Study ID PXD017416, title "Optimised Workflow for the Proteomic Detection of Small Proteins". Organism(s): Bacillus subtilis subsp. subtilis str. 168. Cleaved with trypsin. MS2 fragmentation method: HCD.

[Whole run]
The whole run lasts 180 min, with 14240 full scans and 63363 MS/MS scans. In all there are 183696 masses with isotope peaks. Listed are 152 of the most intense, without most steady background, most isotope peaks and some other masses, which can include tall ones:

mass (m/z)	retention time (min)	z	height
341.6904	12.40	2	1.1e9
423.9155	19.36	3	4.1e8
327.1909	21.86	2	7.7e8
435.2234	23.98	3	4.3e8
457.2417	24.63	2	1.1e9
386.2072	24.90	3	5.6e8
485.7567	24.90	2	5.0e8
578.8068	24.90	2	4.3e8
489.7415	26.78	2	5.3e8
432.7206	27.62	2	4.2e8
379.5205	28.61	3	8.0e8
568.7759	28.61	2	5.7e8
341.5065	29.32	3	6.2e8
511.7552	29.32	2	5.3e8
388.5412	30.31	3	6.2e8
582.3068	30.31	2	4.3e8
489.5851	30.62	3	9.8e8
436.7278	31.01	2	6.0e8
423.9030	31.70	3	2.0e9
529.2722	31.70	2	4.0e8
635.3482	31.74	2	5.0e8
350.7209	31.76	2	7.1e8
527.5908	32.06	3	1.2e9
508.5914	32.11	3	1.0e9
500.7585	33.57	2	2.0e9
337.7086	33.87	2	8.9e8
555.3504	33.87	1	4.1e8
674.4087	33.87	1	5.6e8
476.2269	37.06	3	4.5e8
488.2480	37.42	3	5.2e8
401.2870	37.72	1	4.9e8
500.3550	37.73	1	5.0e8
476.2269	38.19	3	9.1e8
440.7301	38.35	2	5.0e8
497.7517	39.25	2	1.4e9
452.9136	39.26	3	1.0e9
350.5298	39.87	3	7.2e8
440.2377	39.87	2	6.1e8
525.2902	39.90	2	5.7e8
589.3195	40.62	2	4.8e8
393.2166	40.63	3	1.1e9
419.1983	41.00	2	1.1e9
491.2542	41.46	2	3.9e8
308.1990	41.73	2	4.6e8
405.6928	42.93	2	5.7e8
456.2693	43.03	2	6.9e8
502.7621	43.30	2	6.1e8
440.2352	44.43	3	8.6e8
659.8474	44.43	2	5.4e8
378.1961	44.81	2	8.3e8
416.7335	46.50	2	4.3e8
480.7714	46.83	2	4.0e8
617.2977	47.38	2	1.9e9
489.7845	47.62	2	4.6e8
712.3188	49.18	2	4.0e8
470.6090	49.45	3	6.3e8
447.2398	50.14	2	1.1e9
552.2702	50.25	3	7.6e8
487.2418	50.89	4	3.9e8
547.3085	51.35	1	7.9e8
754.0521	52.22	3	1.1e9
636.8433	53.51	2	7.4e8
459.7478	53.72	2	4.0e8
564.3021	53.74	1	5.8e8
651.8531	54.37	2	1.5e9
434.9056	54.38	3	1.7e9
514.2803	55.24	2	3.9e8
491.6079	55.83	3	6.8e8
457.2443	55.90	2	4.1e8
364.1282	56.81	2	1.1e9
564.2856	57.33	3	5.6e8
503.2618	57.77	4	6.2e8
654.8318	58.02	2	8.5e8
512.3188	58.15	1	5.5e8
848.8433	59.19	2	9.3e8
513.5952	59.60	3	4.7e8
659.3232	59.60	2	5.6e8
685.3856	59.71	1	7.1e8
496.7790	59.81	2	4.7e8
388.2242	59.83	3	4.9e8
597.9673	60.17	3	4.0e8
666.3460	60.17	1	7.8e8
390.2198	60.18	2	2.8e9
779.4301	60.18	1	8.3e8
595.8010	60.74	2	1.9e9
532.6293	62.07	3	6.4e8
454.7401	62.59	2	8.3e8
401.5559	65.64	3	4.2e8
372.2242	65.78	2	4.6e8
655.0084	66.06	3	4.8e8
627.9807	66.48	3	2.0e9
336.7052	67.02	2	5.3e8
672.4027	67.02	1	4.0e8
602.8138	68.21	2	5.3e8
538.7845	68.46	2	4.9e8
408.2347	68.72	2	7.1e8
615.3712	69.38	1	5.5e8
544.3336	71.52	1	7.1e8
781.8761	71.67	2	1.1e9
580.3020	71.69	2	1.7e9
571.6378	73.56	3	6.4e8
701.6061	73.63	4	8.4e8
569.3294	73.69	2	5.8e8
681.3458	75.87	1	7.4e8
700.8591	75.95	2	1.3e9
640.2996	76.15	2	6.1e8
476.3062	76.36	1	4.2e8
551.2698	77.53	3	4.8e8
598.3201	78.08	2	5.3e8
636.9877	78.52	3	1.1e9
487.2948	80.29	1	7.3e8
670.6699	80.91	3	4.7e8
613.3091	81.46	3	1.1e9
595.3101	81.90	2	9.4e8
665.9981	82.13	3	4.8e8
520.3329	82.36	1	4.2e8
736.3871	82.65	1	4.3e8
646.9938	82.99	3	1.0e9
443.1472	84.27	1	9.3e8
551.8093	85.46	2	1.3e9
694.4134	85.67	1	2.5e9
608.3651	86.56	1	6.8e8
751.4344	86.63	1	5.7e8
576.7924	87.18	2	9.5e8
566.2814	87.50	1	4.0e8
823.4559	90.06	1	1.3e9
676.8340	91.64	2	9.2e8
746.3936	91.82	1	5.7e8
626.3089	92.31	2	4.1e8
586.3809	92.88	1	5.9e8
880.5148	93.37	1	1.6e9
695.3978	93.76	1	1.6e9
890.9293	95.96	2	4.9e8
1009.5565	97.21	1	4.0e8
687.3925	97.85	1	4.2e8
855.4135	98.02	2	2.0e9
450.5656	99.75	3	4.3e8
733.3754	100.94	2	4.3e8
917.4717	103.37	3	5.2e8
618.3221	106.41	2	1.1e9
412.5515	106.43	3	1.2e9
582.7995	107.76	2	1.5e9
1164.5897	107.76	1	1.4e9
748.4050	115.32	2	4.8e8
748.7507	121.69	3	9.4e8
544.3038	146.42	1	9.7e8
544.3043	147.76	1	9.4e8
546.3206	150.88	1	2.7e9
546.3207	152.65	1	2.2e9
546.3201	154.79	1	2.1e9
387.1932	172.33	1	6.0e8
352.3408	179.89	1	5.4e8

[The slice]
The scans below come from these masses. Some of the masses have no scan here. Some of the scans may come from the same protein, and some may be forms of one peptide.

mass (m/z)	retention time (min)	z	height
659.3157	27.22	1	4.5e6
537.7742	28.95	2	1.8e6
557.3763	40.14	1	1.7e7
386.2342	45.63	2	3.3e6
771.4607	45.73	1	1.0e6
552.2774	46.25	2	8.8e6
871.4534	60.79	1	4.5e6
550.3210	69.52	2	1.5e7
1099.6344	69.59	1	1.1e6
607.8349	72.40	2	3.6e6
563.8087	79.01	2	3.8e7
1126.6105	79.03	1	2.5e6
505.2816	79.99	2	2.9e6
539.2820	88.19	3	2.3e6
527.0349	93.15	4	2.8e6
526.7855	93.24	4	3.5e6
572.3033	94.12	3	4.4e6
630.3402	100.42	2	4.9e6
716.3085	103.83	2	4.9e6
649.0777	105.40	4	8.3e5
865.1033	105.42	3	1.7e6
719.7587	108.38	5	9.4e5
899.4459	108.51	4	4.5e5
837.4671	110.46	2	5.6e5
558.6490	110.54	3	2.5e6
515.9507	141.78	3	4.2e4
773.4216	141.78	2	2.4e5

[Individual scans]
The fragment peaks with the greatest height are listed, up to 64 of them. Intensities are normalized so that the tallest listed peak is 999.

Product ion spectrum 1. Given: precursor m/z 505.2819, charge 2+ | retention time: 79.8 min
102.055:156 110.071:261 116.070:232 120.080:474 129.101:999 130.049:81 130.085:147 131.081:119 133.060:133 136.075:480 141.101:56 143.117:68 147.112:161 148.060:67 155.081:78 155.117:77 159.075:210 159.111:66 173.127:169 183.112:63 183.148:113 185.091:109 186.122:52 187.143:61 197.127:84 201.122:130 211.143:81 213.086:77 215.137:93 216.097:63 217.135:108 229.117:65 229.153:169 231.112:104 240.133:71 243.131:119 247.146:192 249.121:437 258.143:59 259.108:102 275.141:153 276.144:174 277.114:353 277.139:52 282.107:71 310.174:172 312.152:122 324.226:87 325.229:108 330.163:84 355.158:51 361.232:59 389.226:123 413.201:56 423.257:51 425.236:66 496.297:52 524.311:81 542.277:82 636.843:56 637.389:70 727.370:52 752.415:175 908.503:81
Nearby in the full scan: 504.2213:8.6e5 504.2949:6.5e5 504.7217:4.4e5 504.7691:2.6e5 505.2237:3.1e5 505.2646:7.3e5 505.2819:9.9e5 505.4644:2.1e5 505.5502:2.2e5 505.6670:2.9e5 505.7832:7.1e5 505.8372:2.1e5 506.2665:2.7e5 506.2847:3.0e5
Top hit: TGVDLTLYK, probability 99%
Source protein: Chemotaxis protein methyltransferase (cheR, P31105)
Ion assignments: 147.11: y(1)+; 310.17: y(2)+; 423.26: y(3)+; 637.39: y(5)+; 752.42: y(6)+; 908.50: y(8)+; 159.08: b(2)+; 258.14: b(3)+; 129.10: y(1)-H2O+; 130.09: y(1)-NH3+; 240.13: b(3)-H2O+; 355.16: b(4)-H2O+; 131.08: a(2)+; 312.15: DLT-H2O internal; 330.16: DLT internal; 136.08: imm. Y

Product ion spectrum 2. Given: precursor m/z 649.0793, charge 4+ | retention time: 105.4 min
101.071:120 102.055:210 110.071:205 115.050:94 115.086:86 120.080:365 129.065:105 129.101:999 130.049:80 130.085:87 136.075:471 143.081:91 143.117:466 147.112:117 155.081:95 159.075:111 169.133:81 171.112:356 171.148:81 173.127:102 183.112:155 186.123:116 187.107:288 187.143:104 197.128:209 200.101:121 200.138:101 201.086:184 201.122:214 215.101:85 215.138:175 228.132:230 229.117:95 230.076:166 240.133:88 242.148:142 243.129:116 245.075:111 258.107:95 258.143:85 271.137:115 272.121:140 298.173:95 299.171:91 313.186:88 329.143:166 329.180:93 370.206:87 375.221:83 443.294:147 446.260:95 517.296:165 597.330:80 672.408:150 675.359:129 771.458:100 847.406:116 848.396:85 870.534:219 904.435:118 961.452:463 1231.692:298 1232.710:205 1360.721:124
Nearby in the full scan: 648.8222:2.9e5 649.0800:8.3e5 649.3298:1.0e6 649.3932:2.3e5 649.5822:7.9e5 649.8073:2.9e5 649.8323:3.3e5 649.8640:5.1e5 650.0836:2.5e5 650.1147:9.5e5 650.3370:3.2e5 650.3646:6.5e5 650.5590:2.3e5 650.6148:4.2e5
Top hit: AVAEALAEAKDTYSVIGGGDSAAAVEK, probability 90%
Source protein: Phosphoglycerate kinase (pgk, P40924)
Ion assignments: 147.11: y(1)+; 375.22: y(3)+; 446.26: y(4)+; 517.30: y(5)+; 675.36: y(7)+; 847.41: y(9)+; 904.44: y(10)+; 961.45: y(11)+; 171.11: b(2)+; 242.15: b(3)+; 129.10: y(1)-H2O+; 130.09: y(1)-NH3+; 258.14: y(2)-H2O+; 329.18: y(7)-H2O++; 143.12: a(2)+; 228.13: IGG internal; 230.08: GGD internal; 272.12: AEA internal; 313.19: AAAV internal; 102.06: imm. E; 136.08: imm. Y

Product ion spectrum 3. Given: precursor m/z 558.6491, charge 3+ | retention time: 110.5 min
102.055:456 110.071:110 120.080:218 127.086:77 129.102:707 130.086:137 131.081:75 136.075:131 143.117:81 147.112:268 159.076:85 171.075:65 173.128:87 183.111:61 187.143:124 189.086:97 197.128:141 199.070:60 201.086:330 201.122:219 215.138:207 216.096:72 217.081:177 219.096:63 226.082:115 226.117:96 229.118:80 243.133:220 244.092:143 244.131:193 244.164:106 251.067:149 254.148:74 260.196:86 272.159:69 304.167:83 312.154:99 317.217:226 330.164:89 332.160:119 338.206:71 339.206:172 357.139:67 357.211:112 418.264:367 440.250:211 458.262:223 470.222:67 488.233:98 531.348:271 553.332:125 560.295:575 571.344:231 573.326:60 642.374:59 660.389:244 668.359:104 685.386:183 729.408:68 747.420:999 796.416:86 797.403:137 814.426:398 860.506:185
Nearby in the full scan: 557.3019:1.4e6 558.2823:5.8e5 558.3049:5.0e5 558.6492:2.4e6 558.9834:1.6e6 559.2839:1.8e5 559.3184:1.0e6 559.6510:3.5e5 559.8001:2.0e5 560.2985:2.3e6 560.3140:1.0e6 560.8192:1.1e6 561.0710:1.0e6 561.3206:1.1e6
Top hit: KDITINELSEITGIK, probability 99%
Source protein: SPbeta prophage-derived uncharacterized HTH-type transcriptional regulator YopS (yopS, O34766)
Ion assignments: 147.11: y(1)+; 260.20: y(2)+; 317.22: y(3)+; 418.26: y(4)+; 531.35: y(5)+; 660.39: y(6)+; 747.42: y(7)+; 860.51: y(8)+; 357.21: b(3)+; 458.26: b(4)+; 571.34: b(5)+; 685.39: b(6)+; 814.43: b(7)+; 129.10: y(1)-H2O+; 130.09: y(1)-NH3+; 201.12: y(4)-NH3++; 642.37: y(6)-H2O+; 729.41: y(7)-H2O+; 226.12: b(2)-H2O+; 440.25: b(4)-H2O+; 553.33: b(5)-H2O+; 668.36: b(6)-NH3+; 796.42: b(7)-H2O+; 797.40: b(7)-NH3+; 131.08: TG-CO internal; 159.08: TG internal; 187.14: IT-CO internal; 189.09: SE-CO internal; 197.13: IT-H2O internal; 199.07: SE-H2O internal; 215.14: IT internal; 216.10: NE-CO internal; 217.08: SE internal; 226.08: NE-H2O internal; 229.12: DI internal; 243.13: EL internal; 244.09: NE internal; 254.15: ITG-H2O internal; 272.16: ITG internal; 312.15: DIT-H2O internal; 330.16: DIT internal; 102.06: imm. E

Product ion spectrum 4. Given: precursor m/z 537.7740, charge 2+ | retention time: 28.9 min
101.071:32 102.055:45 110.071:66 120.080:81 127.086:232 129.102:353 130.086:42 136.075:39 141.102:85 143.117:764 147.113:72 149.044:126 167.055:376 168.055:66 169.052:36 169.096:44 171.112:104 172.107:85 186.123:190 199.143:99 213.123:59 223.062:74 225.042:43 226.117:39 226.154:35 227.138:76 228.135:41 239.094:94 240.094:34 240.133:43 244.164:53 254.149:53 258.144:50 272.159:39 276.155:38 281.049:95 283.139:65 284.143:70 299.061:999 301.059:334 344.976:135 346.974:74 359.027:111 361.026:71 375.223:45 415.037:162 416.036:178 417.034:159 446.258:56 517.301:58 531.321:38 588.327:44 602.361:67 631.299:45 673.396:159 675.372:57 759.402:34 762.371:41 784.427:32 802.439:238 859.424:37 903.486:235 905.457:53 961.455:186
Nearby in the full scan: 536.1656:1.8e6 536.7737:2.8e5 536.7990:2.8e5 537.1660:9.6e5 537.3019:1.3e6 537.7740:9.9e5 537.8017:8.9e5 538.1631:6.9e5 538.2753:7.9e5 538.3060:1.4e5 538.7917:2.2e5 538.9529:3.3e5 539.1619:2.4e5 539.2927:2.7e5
Compared with scan 2, the neutral mass is about 1518.75 Da lighter. Recurring here: that scan's y(1)+, y(3)+, y(4)+, y(5)+, y(7)+ and y(11)+.
Top hit: IGGGDSAAAVEK, probability 99%
Source protein: Phosphoglycerate kinase (pgk, P40924)
Ion assignments: 147.11: y(1)+; 276.16: y(2)+; 375.22: y(3)+; 446.26: y(4)+; 517.30: y(5)+; 588.33: y(6)+; 675.37: y(7)+; 961.46: y(11)+; 171.11: b(2)+; 228.14: b(3)+; 129.10: y(1)-H2O+; 130.09: y(1)-NH3+; 258.14: y(2)-H2O+; 143.12: a(2)+; 102.06: imm. E

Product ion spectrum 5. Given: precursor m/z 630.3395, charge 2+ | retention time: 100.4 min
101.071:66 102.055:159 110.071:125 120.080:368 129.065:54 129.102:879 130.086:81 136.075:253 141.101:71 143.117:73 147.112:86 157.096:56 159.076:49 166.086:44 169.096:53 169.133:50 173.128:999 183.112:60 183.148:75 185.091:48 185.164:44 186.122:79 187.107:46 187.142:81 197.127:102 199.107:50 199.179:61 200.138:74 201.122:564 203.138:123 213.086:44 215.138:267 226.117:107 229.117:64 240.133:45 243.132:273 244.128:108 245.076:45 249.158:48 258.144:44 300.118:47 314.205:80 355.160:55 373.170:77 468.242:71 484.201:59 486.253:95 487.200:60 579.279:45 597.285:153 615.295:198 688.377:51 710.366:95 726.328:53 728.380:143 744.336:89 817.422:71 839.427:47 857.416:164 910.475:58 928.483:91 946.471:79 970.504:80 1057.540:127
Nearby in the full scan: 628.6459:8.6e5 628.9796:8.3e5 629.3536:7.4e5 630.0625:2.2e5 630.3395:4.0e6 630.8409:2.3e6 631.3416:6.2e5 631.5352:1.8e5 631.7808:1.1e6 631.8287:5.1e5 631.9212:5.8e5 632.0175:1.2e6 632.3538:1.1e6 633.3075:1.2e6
Top hit: SLLEEDKIELA, probability 99%
Source protein: Phosphoglycerate kinase (pgk, P40924)
Ion assignments: 203.14: y(2)+; 688.38: y(6)+; 817.42: y(7)+; 946.47: y(8)+; 201.12: b(2)+; 314.21: b(3)+; 928.48: b(8)+; 1057.54: b(9)+; 183.11: b(2)-H2O+; 910.48: b(8)-H2O+; 173.13: a(2)+; 355.16: EDK-H2O internal; 373.17: EDK internal; 486.25: EDKI internal; 487.20: LEED internal; 102.06: imm. E

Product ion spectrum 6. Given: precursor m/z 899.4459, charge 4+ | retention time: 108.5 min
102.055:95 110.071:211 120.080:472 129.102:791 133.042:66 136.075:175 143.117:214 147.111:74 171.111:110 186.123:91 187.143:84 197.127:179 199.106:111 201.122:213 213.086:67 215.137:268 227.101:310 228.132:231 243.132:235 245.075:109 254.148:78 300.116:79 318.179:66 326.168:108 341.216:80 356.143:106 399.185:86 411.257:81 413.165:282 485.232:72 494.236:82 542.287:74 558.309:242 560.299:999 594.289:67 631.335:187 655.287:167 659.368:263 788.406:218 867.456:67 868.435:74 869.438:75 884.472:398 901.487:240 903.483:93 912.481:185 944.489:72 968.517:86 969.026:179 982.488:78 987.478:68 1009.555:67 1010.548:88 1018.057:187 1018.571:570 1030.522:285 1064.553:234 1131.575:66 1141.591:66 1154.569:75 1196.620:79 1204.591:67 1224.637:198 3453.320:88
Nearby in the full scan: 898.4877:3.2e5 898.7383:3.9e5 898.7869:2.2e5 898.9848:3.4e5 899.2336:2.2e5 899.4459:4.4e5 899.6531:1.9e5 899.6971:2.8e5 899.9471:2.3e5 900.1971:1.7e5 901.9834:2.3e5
Top hit: FGLADKMSHISTGGGASLEFM(ox)EGKELPGVAALNDK at M+1, probability 60%
Source protein: Phosphoglycerate kinase (pgk, P40924), if the peptide is right
Ion assignments: 147.11: y(1)+; 560.30: y(5)+; 631.34: y(6)+; 884.47: y(9)+; 318.18: b(3)+; 987.48: b(9)+; 494.24: b(9)++; 594.29: b(11)++; 129.10: y(1)-H2O+; 542.29: y(5)-H2O+; 867.46: y(9)-NH3+; 485.23: b(9)-H2O++; 228.13: GVA internal; 254.15: PGV internal; 102.06: imm. E; 110.07: imm. H; 120.08: imm. F

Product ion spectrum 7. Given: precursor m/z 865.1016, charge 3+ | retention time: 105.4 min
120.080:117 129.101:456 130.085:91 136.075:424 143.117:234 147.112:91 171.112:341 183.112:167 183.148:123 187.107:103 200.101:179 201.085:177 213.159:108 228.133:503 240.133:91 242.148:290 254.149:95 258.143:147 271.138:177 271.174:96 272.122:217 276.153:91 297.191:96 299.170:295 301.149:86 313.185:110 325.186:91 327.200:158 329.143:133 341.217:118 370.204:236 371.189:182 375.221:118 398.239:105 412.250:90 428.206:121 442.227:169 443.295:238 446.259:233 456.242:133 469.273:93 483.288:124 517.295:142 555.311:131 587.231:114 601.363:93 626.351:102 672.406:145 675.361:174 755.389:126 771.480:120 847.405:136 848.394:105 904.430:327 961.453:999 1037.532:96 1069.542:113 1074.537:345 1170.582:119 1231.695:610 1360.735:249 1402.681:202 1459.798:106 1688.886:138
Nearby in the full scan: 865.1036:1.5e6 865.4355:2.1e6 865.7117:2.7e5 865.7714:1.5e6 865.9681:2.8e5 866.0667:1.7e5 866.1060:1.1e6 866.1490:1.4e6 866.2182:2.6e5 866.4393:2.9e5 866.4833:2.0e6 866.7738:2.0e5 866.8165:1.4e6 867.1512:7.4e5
Same neutral mass as scan 2, in a different charge state and at about the same time. Recurring here: scan 2's y(1)+, y(3)+, y(4)+, y(5)+, y(7)+, y(9)+, y(10)+ and y(11)+.
Top hit: AVAEALAEAKDTYSVIGGGDSAAAVEK, probability 99%
Source protein: Phosphoglycerate kinase (pgk, P40924)
Ion assignments: 147.11: y(1)+; 276.15: y(2)+; 375.22: y(3)+; 446.26: y(4)+; 517.30: y(5)+; 675.36: y(7)+; 847.41: y(9)+; 904.43: y(10)+; 961.45: y(11)+; 1074.54: y(12)+; 171.11: b(2)+; 242.15: b(3)+; 371.19: b(4)+; 442.23: b(5)+; 555.31: b(6)+; 626.35: b(7)+; 755.39: b(8)+; 1069.54: b(11)+; 1170.58: b(12)+; 129.10: y(1)-H2O+; 130.09: y(1)-NH3+; 258.14: y(2)-H2O+; 1402.68: b(14)-H2O+; 143.12: a(2)+; 187.11: SV internal; 201.09: AE internal; 213.16: VI internal; 228.13: IGG internal; 272.12: AEA internal; 301.15: SAAA internal; 313.19: AAAV internal; 327.20: VIGG internal; 136.08: imm. Y

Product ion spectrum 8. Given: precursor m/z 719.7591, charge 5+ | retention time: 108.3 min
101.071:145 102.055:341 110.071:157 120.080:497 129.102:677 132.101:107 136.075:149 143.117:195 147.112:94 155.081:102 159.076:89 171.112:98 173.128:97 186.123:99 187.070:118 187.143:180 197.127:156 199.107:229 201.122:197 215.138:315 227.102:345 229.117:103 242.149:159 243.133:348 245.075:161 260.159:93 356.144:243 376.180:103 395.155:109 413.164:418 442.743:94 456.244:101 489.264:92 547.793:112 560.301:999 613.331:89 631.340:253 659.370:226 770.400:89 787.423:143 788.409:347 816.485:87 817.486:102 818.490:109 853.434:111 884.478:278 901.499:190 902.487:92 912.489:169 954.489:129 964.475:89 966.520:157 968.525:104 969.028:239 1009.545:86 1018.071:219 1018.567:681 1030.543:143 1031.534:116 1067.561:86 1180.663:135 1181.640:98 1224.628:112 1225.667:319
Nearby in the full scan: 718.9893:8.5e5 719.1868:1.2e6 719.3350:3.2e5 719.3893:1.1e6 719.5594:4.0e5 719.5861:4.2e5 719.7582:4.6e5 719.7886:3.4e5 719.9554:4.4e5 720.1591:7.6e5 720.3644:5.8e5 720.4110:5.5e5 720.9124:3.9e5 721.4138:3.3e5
Top hit: FGLADKMSHISTGGGASLEFM(ox)EGKELPGVAALNDK at M+1, probability 35% or FGLADKM(ox)SHISTGGGASLEFMEGKELPGVAALNDK at M+1, probability 25%
Source protein: Phosphoglycerate kinase (pgk, P40924), if the peptide is right
Ion assignments for the first candidate: 147.11: y(1)+; 376.18: y(3)+; 489.26: y(4)+; 560.30: y(5)+; 631.34: y(6)+; 787.42: y(8)+; 884.48: y(9)+; 442.74: y(9)++; 129.10: y(1)-H2O+; 613.33: y(6)-H2O+; 770.40: y(8)-NH3+; 242.15: GLA internal; 102.06: imm. E; 110.07: imm. H; 120.08: imm. F

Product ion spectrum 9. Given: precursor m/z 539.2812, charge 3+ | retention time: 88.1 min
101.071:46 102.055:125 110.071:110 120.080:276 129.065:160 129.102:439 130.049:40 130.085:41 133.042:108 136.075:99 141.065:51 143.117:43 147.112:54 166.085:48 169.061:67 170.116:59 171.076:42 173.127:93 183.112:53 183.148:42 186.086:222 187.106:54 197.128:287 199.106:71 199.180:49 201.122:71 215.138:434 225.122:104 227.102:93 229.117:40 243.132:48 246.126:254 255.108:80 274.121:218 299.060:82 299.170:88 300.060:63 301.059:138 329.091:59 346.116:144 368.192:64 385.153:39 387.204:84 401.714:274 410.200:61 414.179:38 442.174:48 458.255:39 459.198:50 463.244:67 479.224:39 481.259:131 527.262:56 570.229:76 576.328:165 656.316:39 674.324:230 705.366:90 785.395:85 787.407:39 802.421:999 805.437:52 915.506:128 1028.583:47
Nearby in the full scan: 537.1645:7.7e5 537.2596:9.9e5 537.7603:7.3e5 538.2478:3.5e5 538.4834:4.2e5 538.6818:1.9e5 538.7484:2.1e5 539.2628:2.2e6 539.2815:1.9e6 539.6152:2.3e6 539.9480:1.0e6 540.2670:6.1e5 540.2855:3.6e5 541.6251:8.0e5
Top hit: EIGQC(cam)LIPELC(cam)RK, probability 99%
Source protein: SPbeta prophage-derived uncharacterized HTH-type transcriptional regulator YopS (yopS, O34766)
Ion assignments: 147.11: y(1)+; 463.24: y(3)+; 576.33: y(4)+; 705.37: y(5)+; 802.42: y(6)+; 401.71: y(6)++; 915.51: y(7)+; 458.26: y(7)++; 1028.58: y(8)+; 243.13: b(2)+; 129.10: y(1)-H2O+; 130.09: y(1)-NH3+; 785.40: y(6)-NH3+; 225.12: b(2)-H2O+; 410.20: b(4)-H2O+; 570.23: b(5)-H2O+; 102.06: a(1)+; 215.14: a(2)+; 299.17: IGQ internal; 346.12: GQC(cam) internal; 387.20: C(cam)LI internal; 459.20: IGQC(cam) internal; 656.32: PELC(cam)R internal; 101.07: imm. Q; 133.04: imm. C(cam)

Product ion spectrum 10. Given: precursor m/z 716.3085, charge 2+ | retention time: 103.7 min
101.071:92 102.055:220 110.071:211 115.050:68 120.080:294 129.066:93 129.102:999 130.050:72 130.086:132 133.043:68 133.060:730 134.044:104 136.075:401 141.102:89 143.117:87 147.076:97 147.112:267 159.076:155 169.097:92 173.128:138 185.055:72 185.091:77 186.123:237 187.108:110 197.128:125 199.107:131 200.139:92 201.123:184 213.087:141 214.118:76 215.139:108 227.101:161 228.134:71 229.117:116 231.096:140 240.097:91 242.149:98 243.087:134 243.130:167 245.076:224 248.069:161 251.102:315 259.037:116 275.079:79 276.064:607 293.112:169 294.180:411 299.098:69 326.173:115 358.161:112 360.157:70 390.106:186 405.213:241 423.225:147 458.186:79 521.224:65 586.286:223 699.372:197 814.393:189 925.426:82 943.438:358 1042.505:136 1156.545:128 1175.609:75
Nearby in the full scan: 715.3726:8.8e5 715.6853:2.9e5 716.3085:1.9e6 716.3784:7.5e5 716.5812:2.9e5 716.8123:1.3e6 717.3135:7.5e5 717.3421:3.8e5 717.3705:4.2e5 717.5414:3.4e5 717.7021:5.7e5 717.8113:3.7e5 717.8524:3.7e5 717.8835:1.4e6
Top hit: DC(cam)NVEDLYEFK, probability 99%
Source protein: SPbeta prophage-derived uncharacterized HTH-type transcriptional regulator YopS (yopS, O34766)
Ion assignments: 147.11: y(1)+; 294.18: y(2)+; 423.23: y(3)+; 586.29: y(4)+; 699.37: y(5)+; 814.39: y(6)+; 943.44: y(7)+; 1042.51: y(8)+; 1156.55: y(9)+; 276.06: b(2)+; 390.11: b(3)+; 129.10: y(1)-H2O+; 130.09: y(1)-NH3+; 405.21: y(3)-H2O+; 925.43: y(7)-H2O+; 248.07: a(2)+; 358.16: EDL internal; 458.19: NVED internal; 521.22: EDLY internal; 102.06: imm. E; 120.08: imm. F; 133.04: imm. C(cam); 136.08: imm. Y

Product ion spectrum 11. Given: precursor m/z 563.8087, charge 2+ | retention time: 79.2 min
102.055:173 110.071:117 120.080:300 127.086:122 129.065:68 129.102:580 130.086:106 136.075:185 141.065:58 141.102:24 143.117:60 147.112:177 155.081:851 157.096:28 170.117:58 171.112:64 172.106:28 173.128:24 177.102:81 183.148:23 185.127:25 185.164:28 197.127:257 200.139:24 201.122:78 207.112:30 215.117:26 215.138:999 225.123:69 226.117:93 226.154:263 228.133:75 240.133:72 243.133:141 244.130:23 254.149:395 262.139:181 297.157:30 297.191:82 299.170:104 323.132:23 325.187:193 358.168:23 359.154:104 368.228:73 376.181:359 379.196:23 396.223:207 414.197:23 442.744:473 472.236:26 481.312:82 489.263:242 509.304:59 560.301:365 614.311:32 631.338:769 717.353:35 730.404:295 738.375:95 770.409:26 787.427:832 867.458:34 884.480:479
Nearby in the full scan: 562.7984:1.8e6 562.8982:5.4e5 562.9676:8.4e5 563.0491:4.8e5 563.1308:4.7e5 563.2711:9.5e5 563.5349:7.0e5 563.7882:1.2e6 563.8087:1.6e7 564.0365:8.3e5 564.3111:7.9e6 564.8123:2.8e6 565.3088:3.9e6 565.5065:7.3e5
Top hit: ELPGVAALNDK, probability 99%
Source protein: Phosphoglycerate kinase (pgk, P40924)
Ion assignments: 147.11: y(1)+; 262.14: y(2)+; 376.18: y(3)+; 489.26: y(4)+; 560.30: y(5)+; 631.34: y(6)+; 730.40: y(7)+; 787.43: y(8)+; 884.48: y(9)+; 442.74: y(9)++; 243.13: b(2)+; 129.10: y(1)-H2O+; 130.09: y(1)-NH3+; 244.13: y(2)-H2O+; 358.17: y(3)-H2O+; 359.15: y(3)-NH3+; 472.24: y(4)-NH3+; 614.31: y(6)-NH3+; 867.46: y(9)-NH3+; 225.12: b(2)-H2O+; 379.20: b(4)-H2O+; 102.06: a(1)+; 215.14: a(2)+; 127.09: PG-CO internal; 143.12: VA-CO internal; 155.08: PG internal; 157.10: GV internal; 171.11: VA internal; 185.13: AL internal; 200.14: LN-CO internal; 228.13: LN internal; 254.15: PGV internal; 299.17: ALN internal; 325.19: PGVA internal; 396.22: PGVAA internal; 414.20: ALND internal; 509.30: PGVAAL internal

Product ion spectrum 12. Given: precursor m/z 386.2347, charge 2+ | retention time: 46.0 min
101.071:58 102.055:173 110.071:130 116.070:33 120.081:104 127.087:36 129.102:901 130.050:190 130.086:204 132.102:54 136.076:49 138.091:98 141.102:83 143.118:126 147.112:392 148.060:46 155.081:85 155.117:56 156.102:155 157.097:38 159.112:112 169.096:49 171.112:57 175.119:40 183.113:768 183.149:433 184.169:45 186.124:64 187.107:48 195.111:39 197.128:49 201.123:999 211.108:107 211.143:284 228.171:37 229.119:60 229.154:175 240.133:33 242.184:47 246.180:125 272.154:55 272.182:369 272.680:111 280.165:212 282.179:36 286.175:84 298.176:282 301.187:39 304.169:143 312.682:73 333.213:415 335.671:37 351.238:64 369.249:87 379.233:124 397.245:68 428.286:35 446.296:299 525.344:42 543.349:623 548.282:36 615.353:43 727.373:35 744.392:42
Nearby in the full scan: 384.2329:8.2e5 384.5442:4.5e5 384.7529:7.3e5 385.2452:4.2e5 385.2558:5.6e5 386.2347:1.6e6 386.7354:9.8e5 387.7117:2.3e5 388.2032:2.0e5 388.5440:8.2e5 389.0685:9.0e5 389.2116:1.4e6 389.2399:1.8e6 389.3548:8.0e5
Top hit: EVPLSVK, probability 99%
Source protein: Chemotaxis protein methyltransferase (cheR, P31105)
Ion assignments: 147.11: y(1)+; 246.18: y(2)+; 333.21: y(3)+; 446.30: y(4)+; 543.35: y(5)+; 272.18: y(5)++; 229.12: b(2)+; 129.10: y(1)-H2O+; 130.09: y(1)-NH3+; 228.17: y(2)-H2O+; 229.15: y(2)-NH3+; 428.29: y(4)-H2O+; 525.34: y(5)-H2O+; 211.11: b(2)-H2O+; 102.06: a(1)+; 201.12: a(2)+; 298.18: a(3)+; 159.11: SV-CO internal; 169.10: SV-H2O internal; 183.15: PL-CO internal; 187.11: SV internal; 197.13: VP internal; 211.14: PL internal; 397.25: VPLS internal

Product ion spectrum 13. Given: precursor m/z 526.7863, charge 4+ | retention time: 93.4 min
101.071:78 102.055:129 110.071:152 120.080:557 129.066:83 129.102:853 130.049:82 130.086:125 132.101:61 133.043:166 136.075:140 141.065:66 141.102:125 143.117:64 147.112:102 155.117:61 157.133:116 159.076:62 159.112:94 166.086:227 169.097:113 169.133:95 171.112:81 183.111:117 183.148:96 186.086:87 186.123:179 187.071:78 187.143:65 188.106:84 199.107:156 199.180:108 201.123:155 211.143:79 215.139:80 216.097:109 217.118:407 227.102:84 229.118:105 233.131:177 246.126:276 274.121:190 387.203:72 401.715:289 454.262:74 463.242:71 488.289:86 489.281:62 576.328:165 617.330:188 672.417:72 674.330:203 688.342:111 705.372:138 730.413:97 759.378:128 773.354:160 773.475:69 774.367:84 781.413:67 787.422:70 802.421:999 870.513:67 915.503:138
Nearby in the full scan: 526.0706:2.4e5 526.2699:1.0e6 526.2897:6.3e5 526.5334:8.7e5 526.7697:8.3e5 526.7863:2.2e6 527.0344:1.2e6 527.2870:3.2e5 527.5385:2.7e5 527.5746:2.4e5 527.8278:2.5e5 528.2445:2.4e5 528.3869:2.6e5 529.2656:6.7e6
Top hit: M(ox)IKVEIGQC(cam)LIPELC(cam)RK at M+1, probability 99%
Source protein: SPbeta prophage-derived uncharacterized HTH-type transcriptional regulator YopS (yopS, O34766)
Ion assignments: 147.11: y(1)+; 463.24: y(3)+; 576.33: y(4)+; 705.37: y(5)+; 802.42: y(6)+; 401.72: y(6)++; 488.29: b(4)+; 617.33: b(5)+; 730.41: b(6)+; 915.50: b(8)+; 129.10: y(1)-H2O+; 130.09: y(1)-NH3+; 688.34: y(5)-NH3+; 233.13: a(2)+; 387.20: C(cam)LI internal; 101.07: imm. Q; 102.06: imm. E; 133.04: imm. C(cam)

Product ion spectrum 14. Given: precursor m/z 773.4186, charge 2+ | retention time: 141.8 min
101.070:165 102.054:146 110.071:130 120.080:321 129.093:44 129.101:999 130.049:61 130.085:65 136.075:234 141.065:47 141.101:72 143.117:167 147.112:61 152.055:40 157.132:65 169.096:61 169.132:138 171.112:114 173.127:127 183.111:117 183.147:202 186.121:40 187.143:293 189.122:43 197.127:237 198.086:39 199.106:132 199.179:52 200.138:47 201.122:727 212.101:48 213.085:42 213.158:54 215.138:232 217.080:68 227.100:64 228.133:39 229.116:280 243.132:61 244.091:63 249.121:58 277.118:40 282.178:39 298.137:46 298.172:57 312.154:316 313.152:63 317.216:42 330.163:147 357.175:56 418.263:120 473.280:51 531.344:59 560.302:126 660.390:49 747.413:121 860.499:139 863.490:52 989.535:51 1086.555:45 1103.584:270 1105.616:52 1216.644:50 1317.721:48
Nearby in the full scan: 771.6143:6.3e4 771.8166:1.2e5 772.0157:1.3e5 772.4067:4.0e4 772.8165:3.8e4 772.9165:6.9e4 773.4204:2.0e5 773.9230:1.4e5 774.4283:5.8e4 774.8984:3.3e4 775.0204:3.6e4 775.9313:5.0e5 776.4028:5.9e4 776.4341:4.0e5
Relative to scan 3, this peptide measures about 128.10 Da lighter. Recurring here: scan 3's y(1)+, y(3)+, y(4)+, y(5)+, y(6)+, y(7)+ and y(8)+. Moved by the same mass: scan 3's b(4)+ to 330.16 (b(3)+ here).
Top hit: DITINELSEITGIK, probability 99%
Source protein: SPbeta prophage-derived uncharacterized HTH-type transcriptional regulator YopS (yopS, O34766)
Ion assignments: 147.11: y(1)+; 317.22: y(3)+; 418.26: y(4)+; 531.34: y(5)+; 660.39: y(6)+; 747.41: y(7)+; 860.50: y(8)+; 989.54: y(9)+; 1103.58: y(10)+; 1317.72: y(12)+; 229.12: b(2)+; 330.16: b(3)+; 129.10: y(1)-H2O+; 130.09: y(1)-NH3+; 1086.56: y(10)-NH3+; 312.15: b(3)-H2O+; 201.12: a(2)+; 357.18: INE internal; 102.05: imm. E

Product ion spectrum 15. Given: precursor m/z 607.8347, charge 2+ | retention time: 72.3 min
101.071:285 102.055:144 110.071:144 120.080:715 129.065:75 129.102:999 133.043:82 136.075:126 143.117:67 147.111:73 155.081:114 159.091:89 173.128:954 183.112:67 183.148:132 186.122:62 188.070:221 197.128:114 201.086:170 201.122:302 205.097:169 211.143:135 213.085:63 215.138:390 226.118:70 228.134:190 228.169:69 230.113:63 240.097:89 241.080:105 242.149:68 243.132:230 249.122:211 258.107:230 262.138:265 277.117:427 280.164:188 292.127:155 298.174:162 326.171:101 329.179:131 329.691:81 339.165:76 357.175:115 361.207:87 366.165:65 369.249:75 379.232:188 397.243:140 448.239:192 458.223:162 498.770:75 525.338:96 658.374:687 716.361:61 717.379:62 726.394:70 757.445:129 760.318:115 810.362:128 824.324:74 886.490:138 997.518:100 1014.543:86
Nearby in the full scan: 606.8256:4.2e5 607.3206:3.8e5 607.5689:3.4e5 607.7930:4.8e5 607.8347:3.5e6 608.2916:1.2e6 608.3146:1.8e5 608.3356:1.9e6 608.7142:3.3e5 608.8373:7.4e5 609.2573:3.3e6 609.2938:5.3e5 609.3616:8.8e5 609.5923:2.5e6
Top hit: SLQEVPLSVKD, probability 99%
Source protein: Chemotaxis protein methyltransferase (cheR, P31105)
Ion assignments: 262.14: y(2)+; 361.21: y(3)+; 448.24: y(4)+; 658.37: y(6)+; 329.69: y(6)++; 757.45: y(7)+; 886.49: y(8)+; 1014.54: y(9)+; 201.12: b(2)+; 329.18: b(3)+; 458.22: b(4)+; 997.52: y(9)-NH3+; 498.77: y(9)-H2O++; 183.11: b(2)-H2O+; 173.13: a(2)+; 280.16: PLS-H2O internal; 298.17: PLS internal; 326.17: EVP internal; 339.17: QEV-H2O internal; 357.18: QEV internal; 397.24: VPLS internal; 525.34: PLSVK internal; 101.07: imm. Q; 102.06: imm. E

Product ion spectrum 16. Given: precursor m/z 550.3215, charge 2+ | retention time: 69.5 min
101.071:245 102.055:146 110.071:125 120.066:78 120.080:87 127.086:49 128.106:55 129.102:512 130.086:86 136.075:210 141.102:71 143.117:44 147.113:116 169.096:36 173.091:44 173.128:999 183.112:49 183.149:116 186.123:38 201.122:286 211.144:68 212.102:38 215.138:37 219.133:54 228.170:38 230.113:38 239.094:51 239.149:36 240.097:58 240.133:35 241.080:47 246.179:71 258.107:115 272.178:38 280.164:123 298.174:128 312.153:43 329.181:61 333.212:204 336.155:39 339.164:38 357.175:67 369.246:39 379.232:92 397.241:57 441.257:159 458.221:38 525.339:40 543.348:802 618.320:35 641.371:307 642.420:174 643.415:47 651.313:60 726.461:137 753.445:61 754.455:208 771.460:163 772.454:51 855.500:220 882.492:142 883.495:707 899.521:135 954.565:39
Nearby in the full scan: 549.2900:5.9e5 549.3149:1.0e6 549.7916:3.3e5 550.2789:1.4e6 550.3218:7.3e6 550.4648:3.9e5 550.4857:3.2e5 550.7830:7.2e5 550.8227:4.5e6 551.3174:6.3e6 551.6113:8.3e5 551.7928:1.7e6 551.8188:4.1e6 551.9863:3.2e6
Relative to scan 15, the neutral mass is about 115.03 Da lighter. Recurring here: scan 15's b(2)+, b(3)+ and b(4)+. Shifted by that mass, divided by the ion's charge: that scan's y(2)+ to 147.11 (y(1)+ here), y(3)+ to 246.18 (y(2)+ here), y(4)+ to 333.21 (y(3)+ here), y(6)+ to 543.35 (y(5)+ here), y(6)++ to 272.18 (y(5)++ here).
Top hit: SLQEVPLSVK, probability 99%
Source protein: Chemotaxis protein methyltransferase (cheR, P31105)
Ion assignments: 147.11: y(1)+; 246.18: y(2)+; 333.21: y(3)+; 543.35: y(5)+; 272.18: y(5)++; 642.42: y(6)+; 771.46: y(7)+; 899.52: y(8)+; 201.12: b(2)+; 329.18: b(3)+; 458.22: b(4)+; 129.10: y(1)-H2O+; 130.09: y(1)-NH3+; 228.17: y(2)-H2O+; 525.34: y(5)-H2O+; 753.45: y(7)-H2O+; 882.49: y(8)-NH3+; 441.26: y(8)-H2O++; 183.11: b(2)-H2O+; 312.15: b(3)-NH3+; 173.13: a(2)+; 183.15: PL-CO internal; 211.14: PL internal; 230.11: QE-CO internal; 240.10: QE-H2O internal; 258.11: QE internal; 280.16: PLS-H2O internal; 298.17: PLS internal; 339.16: QEV-H2O internal; 357.18: QEV internal; 397.24: VPLS internal; 101.07: imm. Q; 102.06: imm. E

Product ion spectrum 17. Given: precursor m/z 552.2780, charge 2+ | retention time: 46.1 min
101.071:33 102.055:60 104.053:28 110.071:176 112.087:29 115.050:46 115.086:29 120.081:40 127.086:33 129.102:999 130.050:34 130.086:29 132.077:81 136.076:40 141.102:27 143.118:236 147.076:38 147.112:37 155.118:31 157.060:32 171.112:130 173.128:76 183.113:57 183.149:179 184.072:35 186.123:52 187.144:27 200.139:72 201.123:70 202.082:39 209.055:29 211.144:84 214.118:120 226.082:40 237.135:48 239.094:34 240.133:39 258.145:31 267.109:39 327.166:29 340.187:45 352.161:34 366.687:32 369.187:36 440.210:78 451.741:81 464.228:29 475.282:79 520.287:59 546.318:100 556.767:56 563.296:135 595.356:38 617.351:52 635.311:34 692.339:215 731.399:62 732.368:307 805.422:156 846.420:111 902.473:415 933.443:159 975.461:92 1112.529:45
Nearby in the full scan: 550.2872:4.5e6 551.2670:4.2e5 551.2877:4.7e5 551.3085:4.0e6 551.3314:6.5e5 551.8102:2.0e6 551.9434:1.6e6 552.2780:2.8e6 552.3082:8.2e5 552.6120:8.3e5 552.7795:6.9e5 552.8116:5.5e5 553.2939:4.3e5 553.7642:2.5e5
Top hit: AVSNPDRPFT, probability 99%
Source protein: Phosphoglycerate kinase (pgk, P40924)
Ion assignments: 520.29: y(4)+; 635.31: y(5)+; 732.37: y(6)+; 366.69: y(6)++; 933.44: y(8)+; 171.11: b(2)+; 258.15: b(3)+; 102.06: y(1)-H2O+; 240.13: b(3)-H2O+; 143.12: a(2)+; 369.19: PDR internal; 112.09: imm. R-NH3; 120.08: imm. F

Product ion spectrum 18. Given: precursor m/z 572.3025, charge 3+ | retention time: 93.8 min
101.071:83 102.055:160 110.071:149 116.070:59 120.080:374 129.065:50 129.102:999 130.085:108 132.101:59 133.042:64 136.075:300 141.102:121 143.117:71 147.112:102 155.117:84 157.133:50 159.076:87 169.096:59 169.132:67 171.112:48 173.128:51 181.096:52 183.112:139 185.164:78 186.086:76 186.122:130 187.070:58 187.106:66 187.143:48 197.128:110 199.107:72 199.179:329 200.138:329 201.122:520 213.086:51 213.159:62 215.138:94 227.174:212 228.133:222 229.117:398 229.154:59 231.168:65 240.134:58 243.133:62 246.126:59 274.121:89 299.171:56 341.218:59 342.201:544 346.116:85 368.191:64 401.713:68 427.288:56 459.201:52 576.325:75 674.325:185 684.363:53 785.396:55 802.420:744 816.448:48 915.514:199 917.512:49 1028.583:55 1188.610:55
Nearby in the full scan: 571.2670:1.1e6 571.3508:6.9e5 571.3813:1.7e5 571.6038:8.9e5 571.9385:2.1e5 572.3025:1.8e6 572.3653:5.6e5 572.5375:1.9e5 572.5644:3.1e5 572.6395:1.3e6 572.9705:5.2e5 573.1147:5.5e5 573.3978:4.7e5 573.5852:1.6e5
Relative to scan 9, the neutral mass is about 99.06 Da heavier. Shared peaks include scan 9's y(1)+, y(4)+, y(6)+, y(6)++ and y(8)+. Shifted by that mass: that scan's b(2)+ to 342.20 (b(3)+ here).
Top hit: VEIGQC(cam)LIPELC(cam)RK, probability 99%
Source protein: SPbeta prophage-derived uncharacterized HTH-type transcriptional regulator YopS (yopS, O34766)
Ion assignments: 147.11: y(1)+; 576.33: y(4)+; 802.42: y(6)+; 401.71: y(6)++; 1028.58: y(8)+; 1188.61: y(9)+; 229.12: b(2)+; 342.20: b(3)+; 129.10: y(1)-H2O+; 130.09: y(1)-NH3+; 785.40: y(6)-NH3+; 201.12: a(2)+; 299.17: IGQ internal; 346.12: GQC(cam) internal; 459.20: IGQC(cam) internal; 101.07: imm. Q; 102.06: imm. E; 133.04: imm. C(cam)

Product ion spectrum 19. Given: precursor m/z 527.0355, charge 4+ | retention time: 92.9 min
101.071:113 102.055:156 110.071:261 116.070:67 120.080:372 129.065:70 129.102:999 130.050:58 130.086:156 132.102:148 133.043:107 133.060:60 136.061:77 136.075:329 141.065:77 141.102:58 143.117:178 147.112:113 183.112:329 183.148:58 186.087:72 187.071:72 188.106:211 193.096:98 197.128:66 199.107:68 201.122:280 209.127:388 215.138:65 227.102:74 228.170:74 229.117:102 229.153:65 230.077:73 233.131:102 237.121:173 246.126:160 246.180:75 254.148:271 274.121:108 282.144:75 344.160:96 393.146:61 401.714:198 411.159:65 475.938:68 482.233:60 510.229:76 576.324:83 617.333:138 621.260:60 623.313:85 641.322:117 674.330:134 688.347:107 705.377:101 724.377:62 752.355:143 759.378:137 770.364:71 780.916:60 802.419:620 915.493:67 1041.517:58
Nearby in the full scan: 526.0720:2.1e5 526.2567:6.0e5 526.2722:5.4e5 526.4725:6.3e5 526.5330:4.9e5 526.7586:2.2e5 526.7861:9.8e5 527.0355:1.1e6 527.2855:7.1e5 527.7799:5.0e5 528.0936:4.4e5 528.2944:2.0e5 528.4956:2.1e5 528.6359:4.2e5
Top hit: M(ox)IKVEIGQC(cam)LIPELC(cam)RK at M+2, probability 90%
Source protein: SPbeta prophage-derived uncharacterized HTH-type transcriptional regulator YopS (yopS, O34766)
Ion assignments: 147.11: y(1)+; 576.32: y(4)+; 802.42: y(6)+; 401.71: y(6)++; 617.33: b(5)+; 915.49: b(8)+; 129.10: y(1)-H2O+; 130.09: y(1)-NH3+; 688.35: y(5)-NH3+; 197.13: b(2)-CH4SO+; 233.13: a(2)+; 101.07: imm. Q; 102.06: imm. E; 133.04: imm. C(cam)

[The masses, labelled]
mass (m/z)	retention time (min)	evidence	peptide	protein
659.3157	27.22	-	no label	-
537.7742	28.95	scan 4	IGGGDSAAAVEK	pgk
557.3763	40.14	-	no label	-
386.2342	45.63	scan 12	EVPLSVK	cheR
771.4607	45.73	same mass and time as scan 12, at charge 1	EVPLSVK	cheR
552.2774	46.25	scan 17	AVSNPDRPFT	pgk
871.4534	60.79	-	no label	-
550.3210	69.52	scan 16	SLQEVPLSVK	cheR
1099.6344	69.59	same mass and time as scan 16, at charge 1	SLQEVPLSVK	cheR
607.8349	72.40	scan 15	SLQEVPLSVKD	cheR
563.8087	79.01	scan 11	ELPGVAALNDK	pgk
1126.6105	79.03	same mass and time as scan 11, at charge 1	ELPGVAALNDK	pgk
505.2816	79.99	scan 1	TGVDLTLYK	cheR
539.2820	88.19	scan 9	EIGQC(cam)LIPELC(cam)RK	yopS
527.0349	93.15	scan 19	M(ox)IKVEIGQC(cam)LIPELC(cam)RK at M+2	yopS
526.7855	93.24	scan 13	M(ox)IKVEIGQC(cam)LIPELC(cam)RK at M+1	yopS
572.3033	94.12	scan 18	VEIGQC(cam)LIPELC(cam)RK	yopS
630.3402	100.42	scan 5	SLLEEDKIELA	pgk
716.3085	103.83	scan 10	DC(cam)NVEDLYEFK	yopS
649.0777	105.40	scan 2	AVAEALAEAKDTYSVIGGGDSAAAVEK	pgk
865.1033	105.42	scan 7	AVAEALAEAKDTYSVIGGGDSAAAVEK	pgk
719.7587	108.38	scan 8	FGLADKMSHISTGGGASLEFM(ox)EGKELPGVAALNDK at M+1 (only a guess)	pgk, if the peptide is right
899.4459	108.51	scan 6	FGLADKMSHISTGGGASLEFM(ox)EGKELPGVAALNDK at M+1 (uncertain)	pgk, if the peptide is right
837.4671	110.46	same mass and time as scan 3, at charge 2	KDITINELSEITGIK	yopS
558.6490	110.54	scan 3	KDITINELSEITGIK	yopS
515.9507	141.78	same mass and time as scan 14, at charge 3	DITINELSEITGIK	yopS
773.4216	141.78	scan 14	DITINELSEITGIK	yopS

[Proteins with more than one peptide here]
- Scans 1, 12, 15 and 16: 4 peptides of Chemotaxis protein methyltransferase (cheR, P31105). These scans cover residues 15-23 and 148-158 of its 256 residues.
- Scans 2, 4, 5, 7, 11 and 17: 5 peptides of Phosphoglycerate kinase (pgk, P40924). These scans cover residues 181-190, 236-246, 333-359 and 384-394 of its 394 residues. Scans 6 and 8 may belong here too.
- Scans 3, 9, 10, 13, 14, 18 and 19: 6 peptides of SPbeta prophage-derived uncharacterized HTH-type transcriptional regulator YopS (yopS, O34766). These scans cover residues 1-32 and 60-70 of its 74 residues.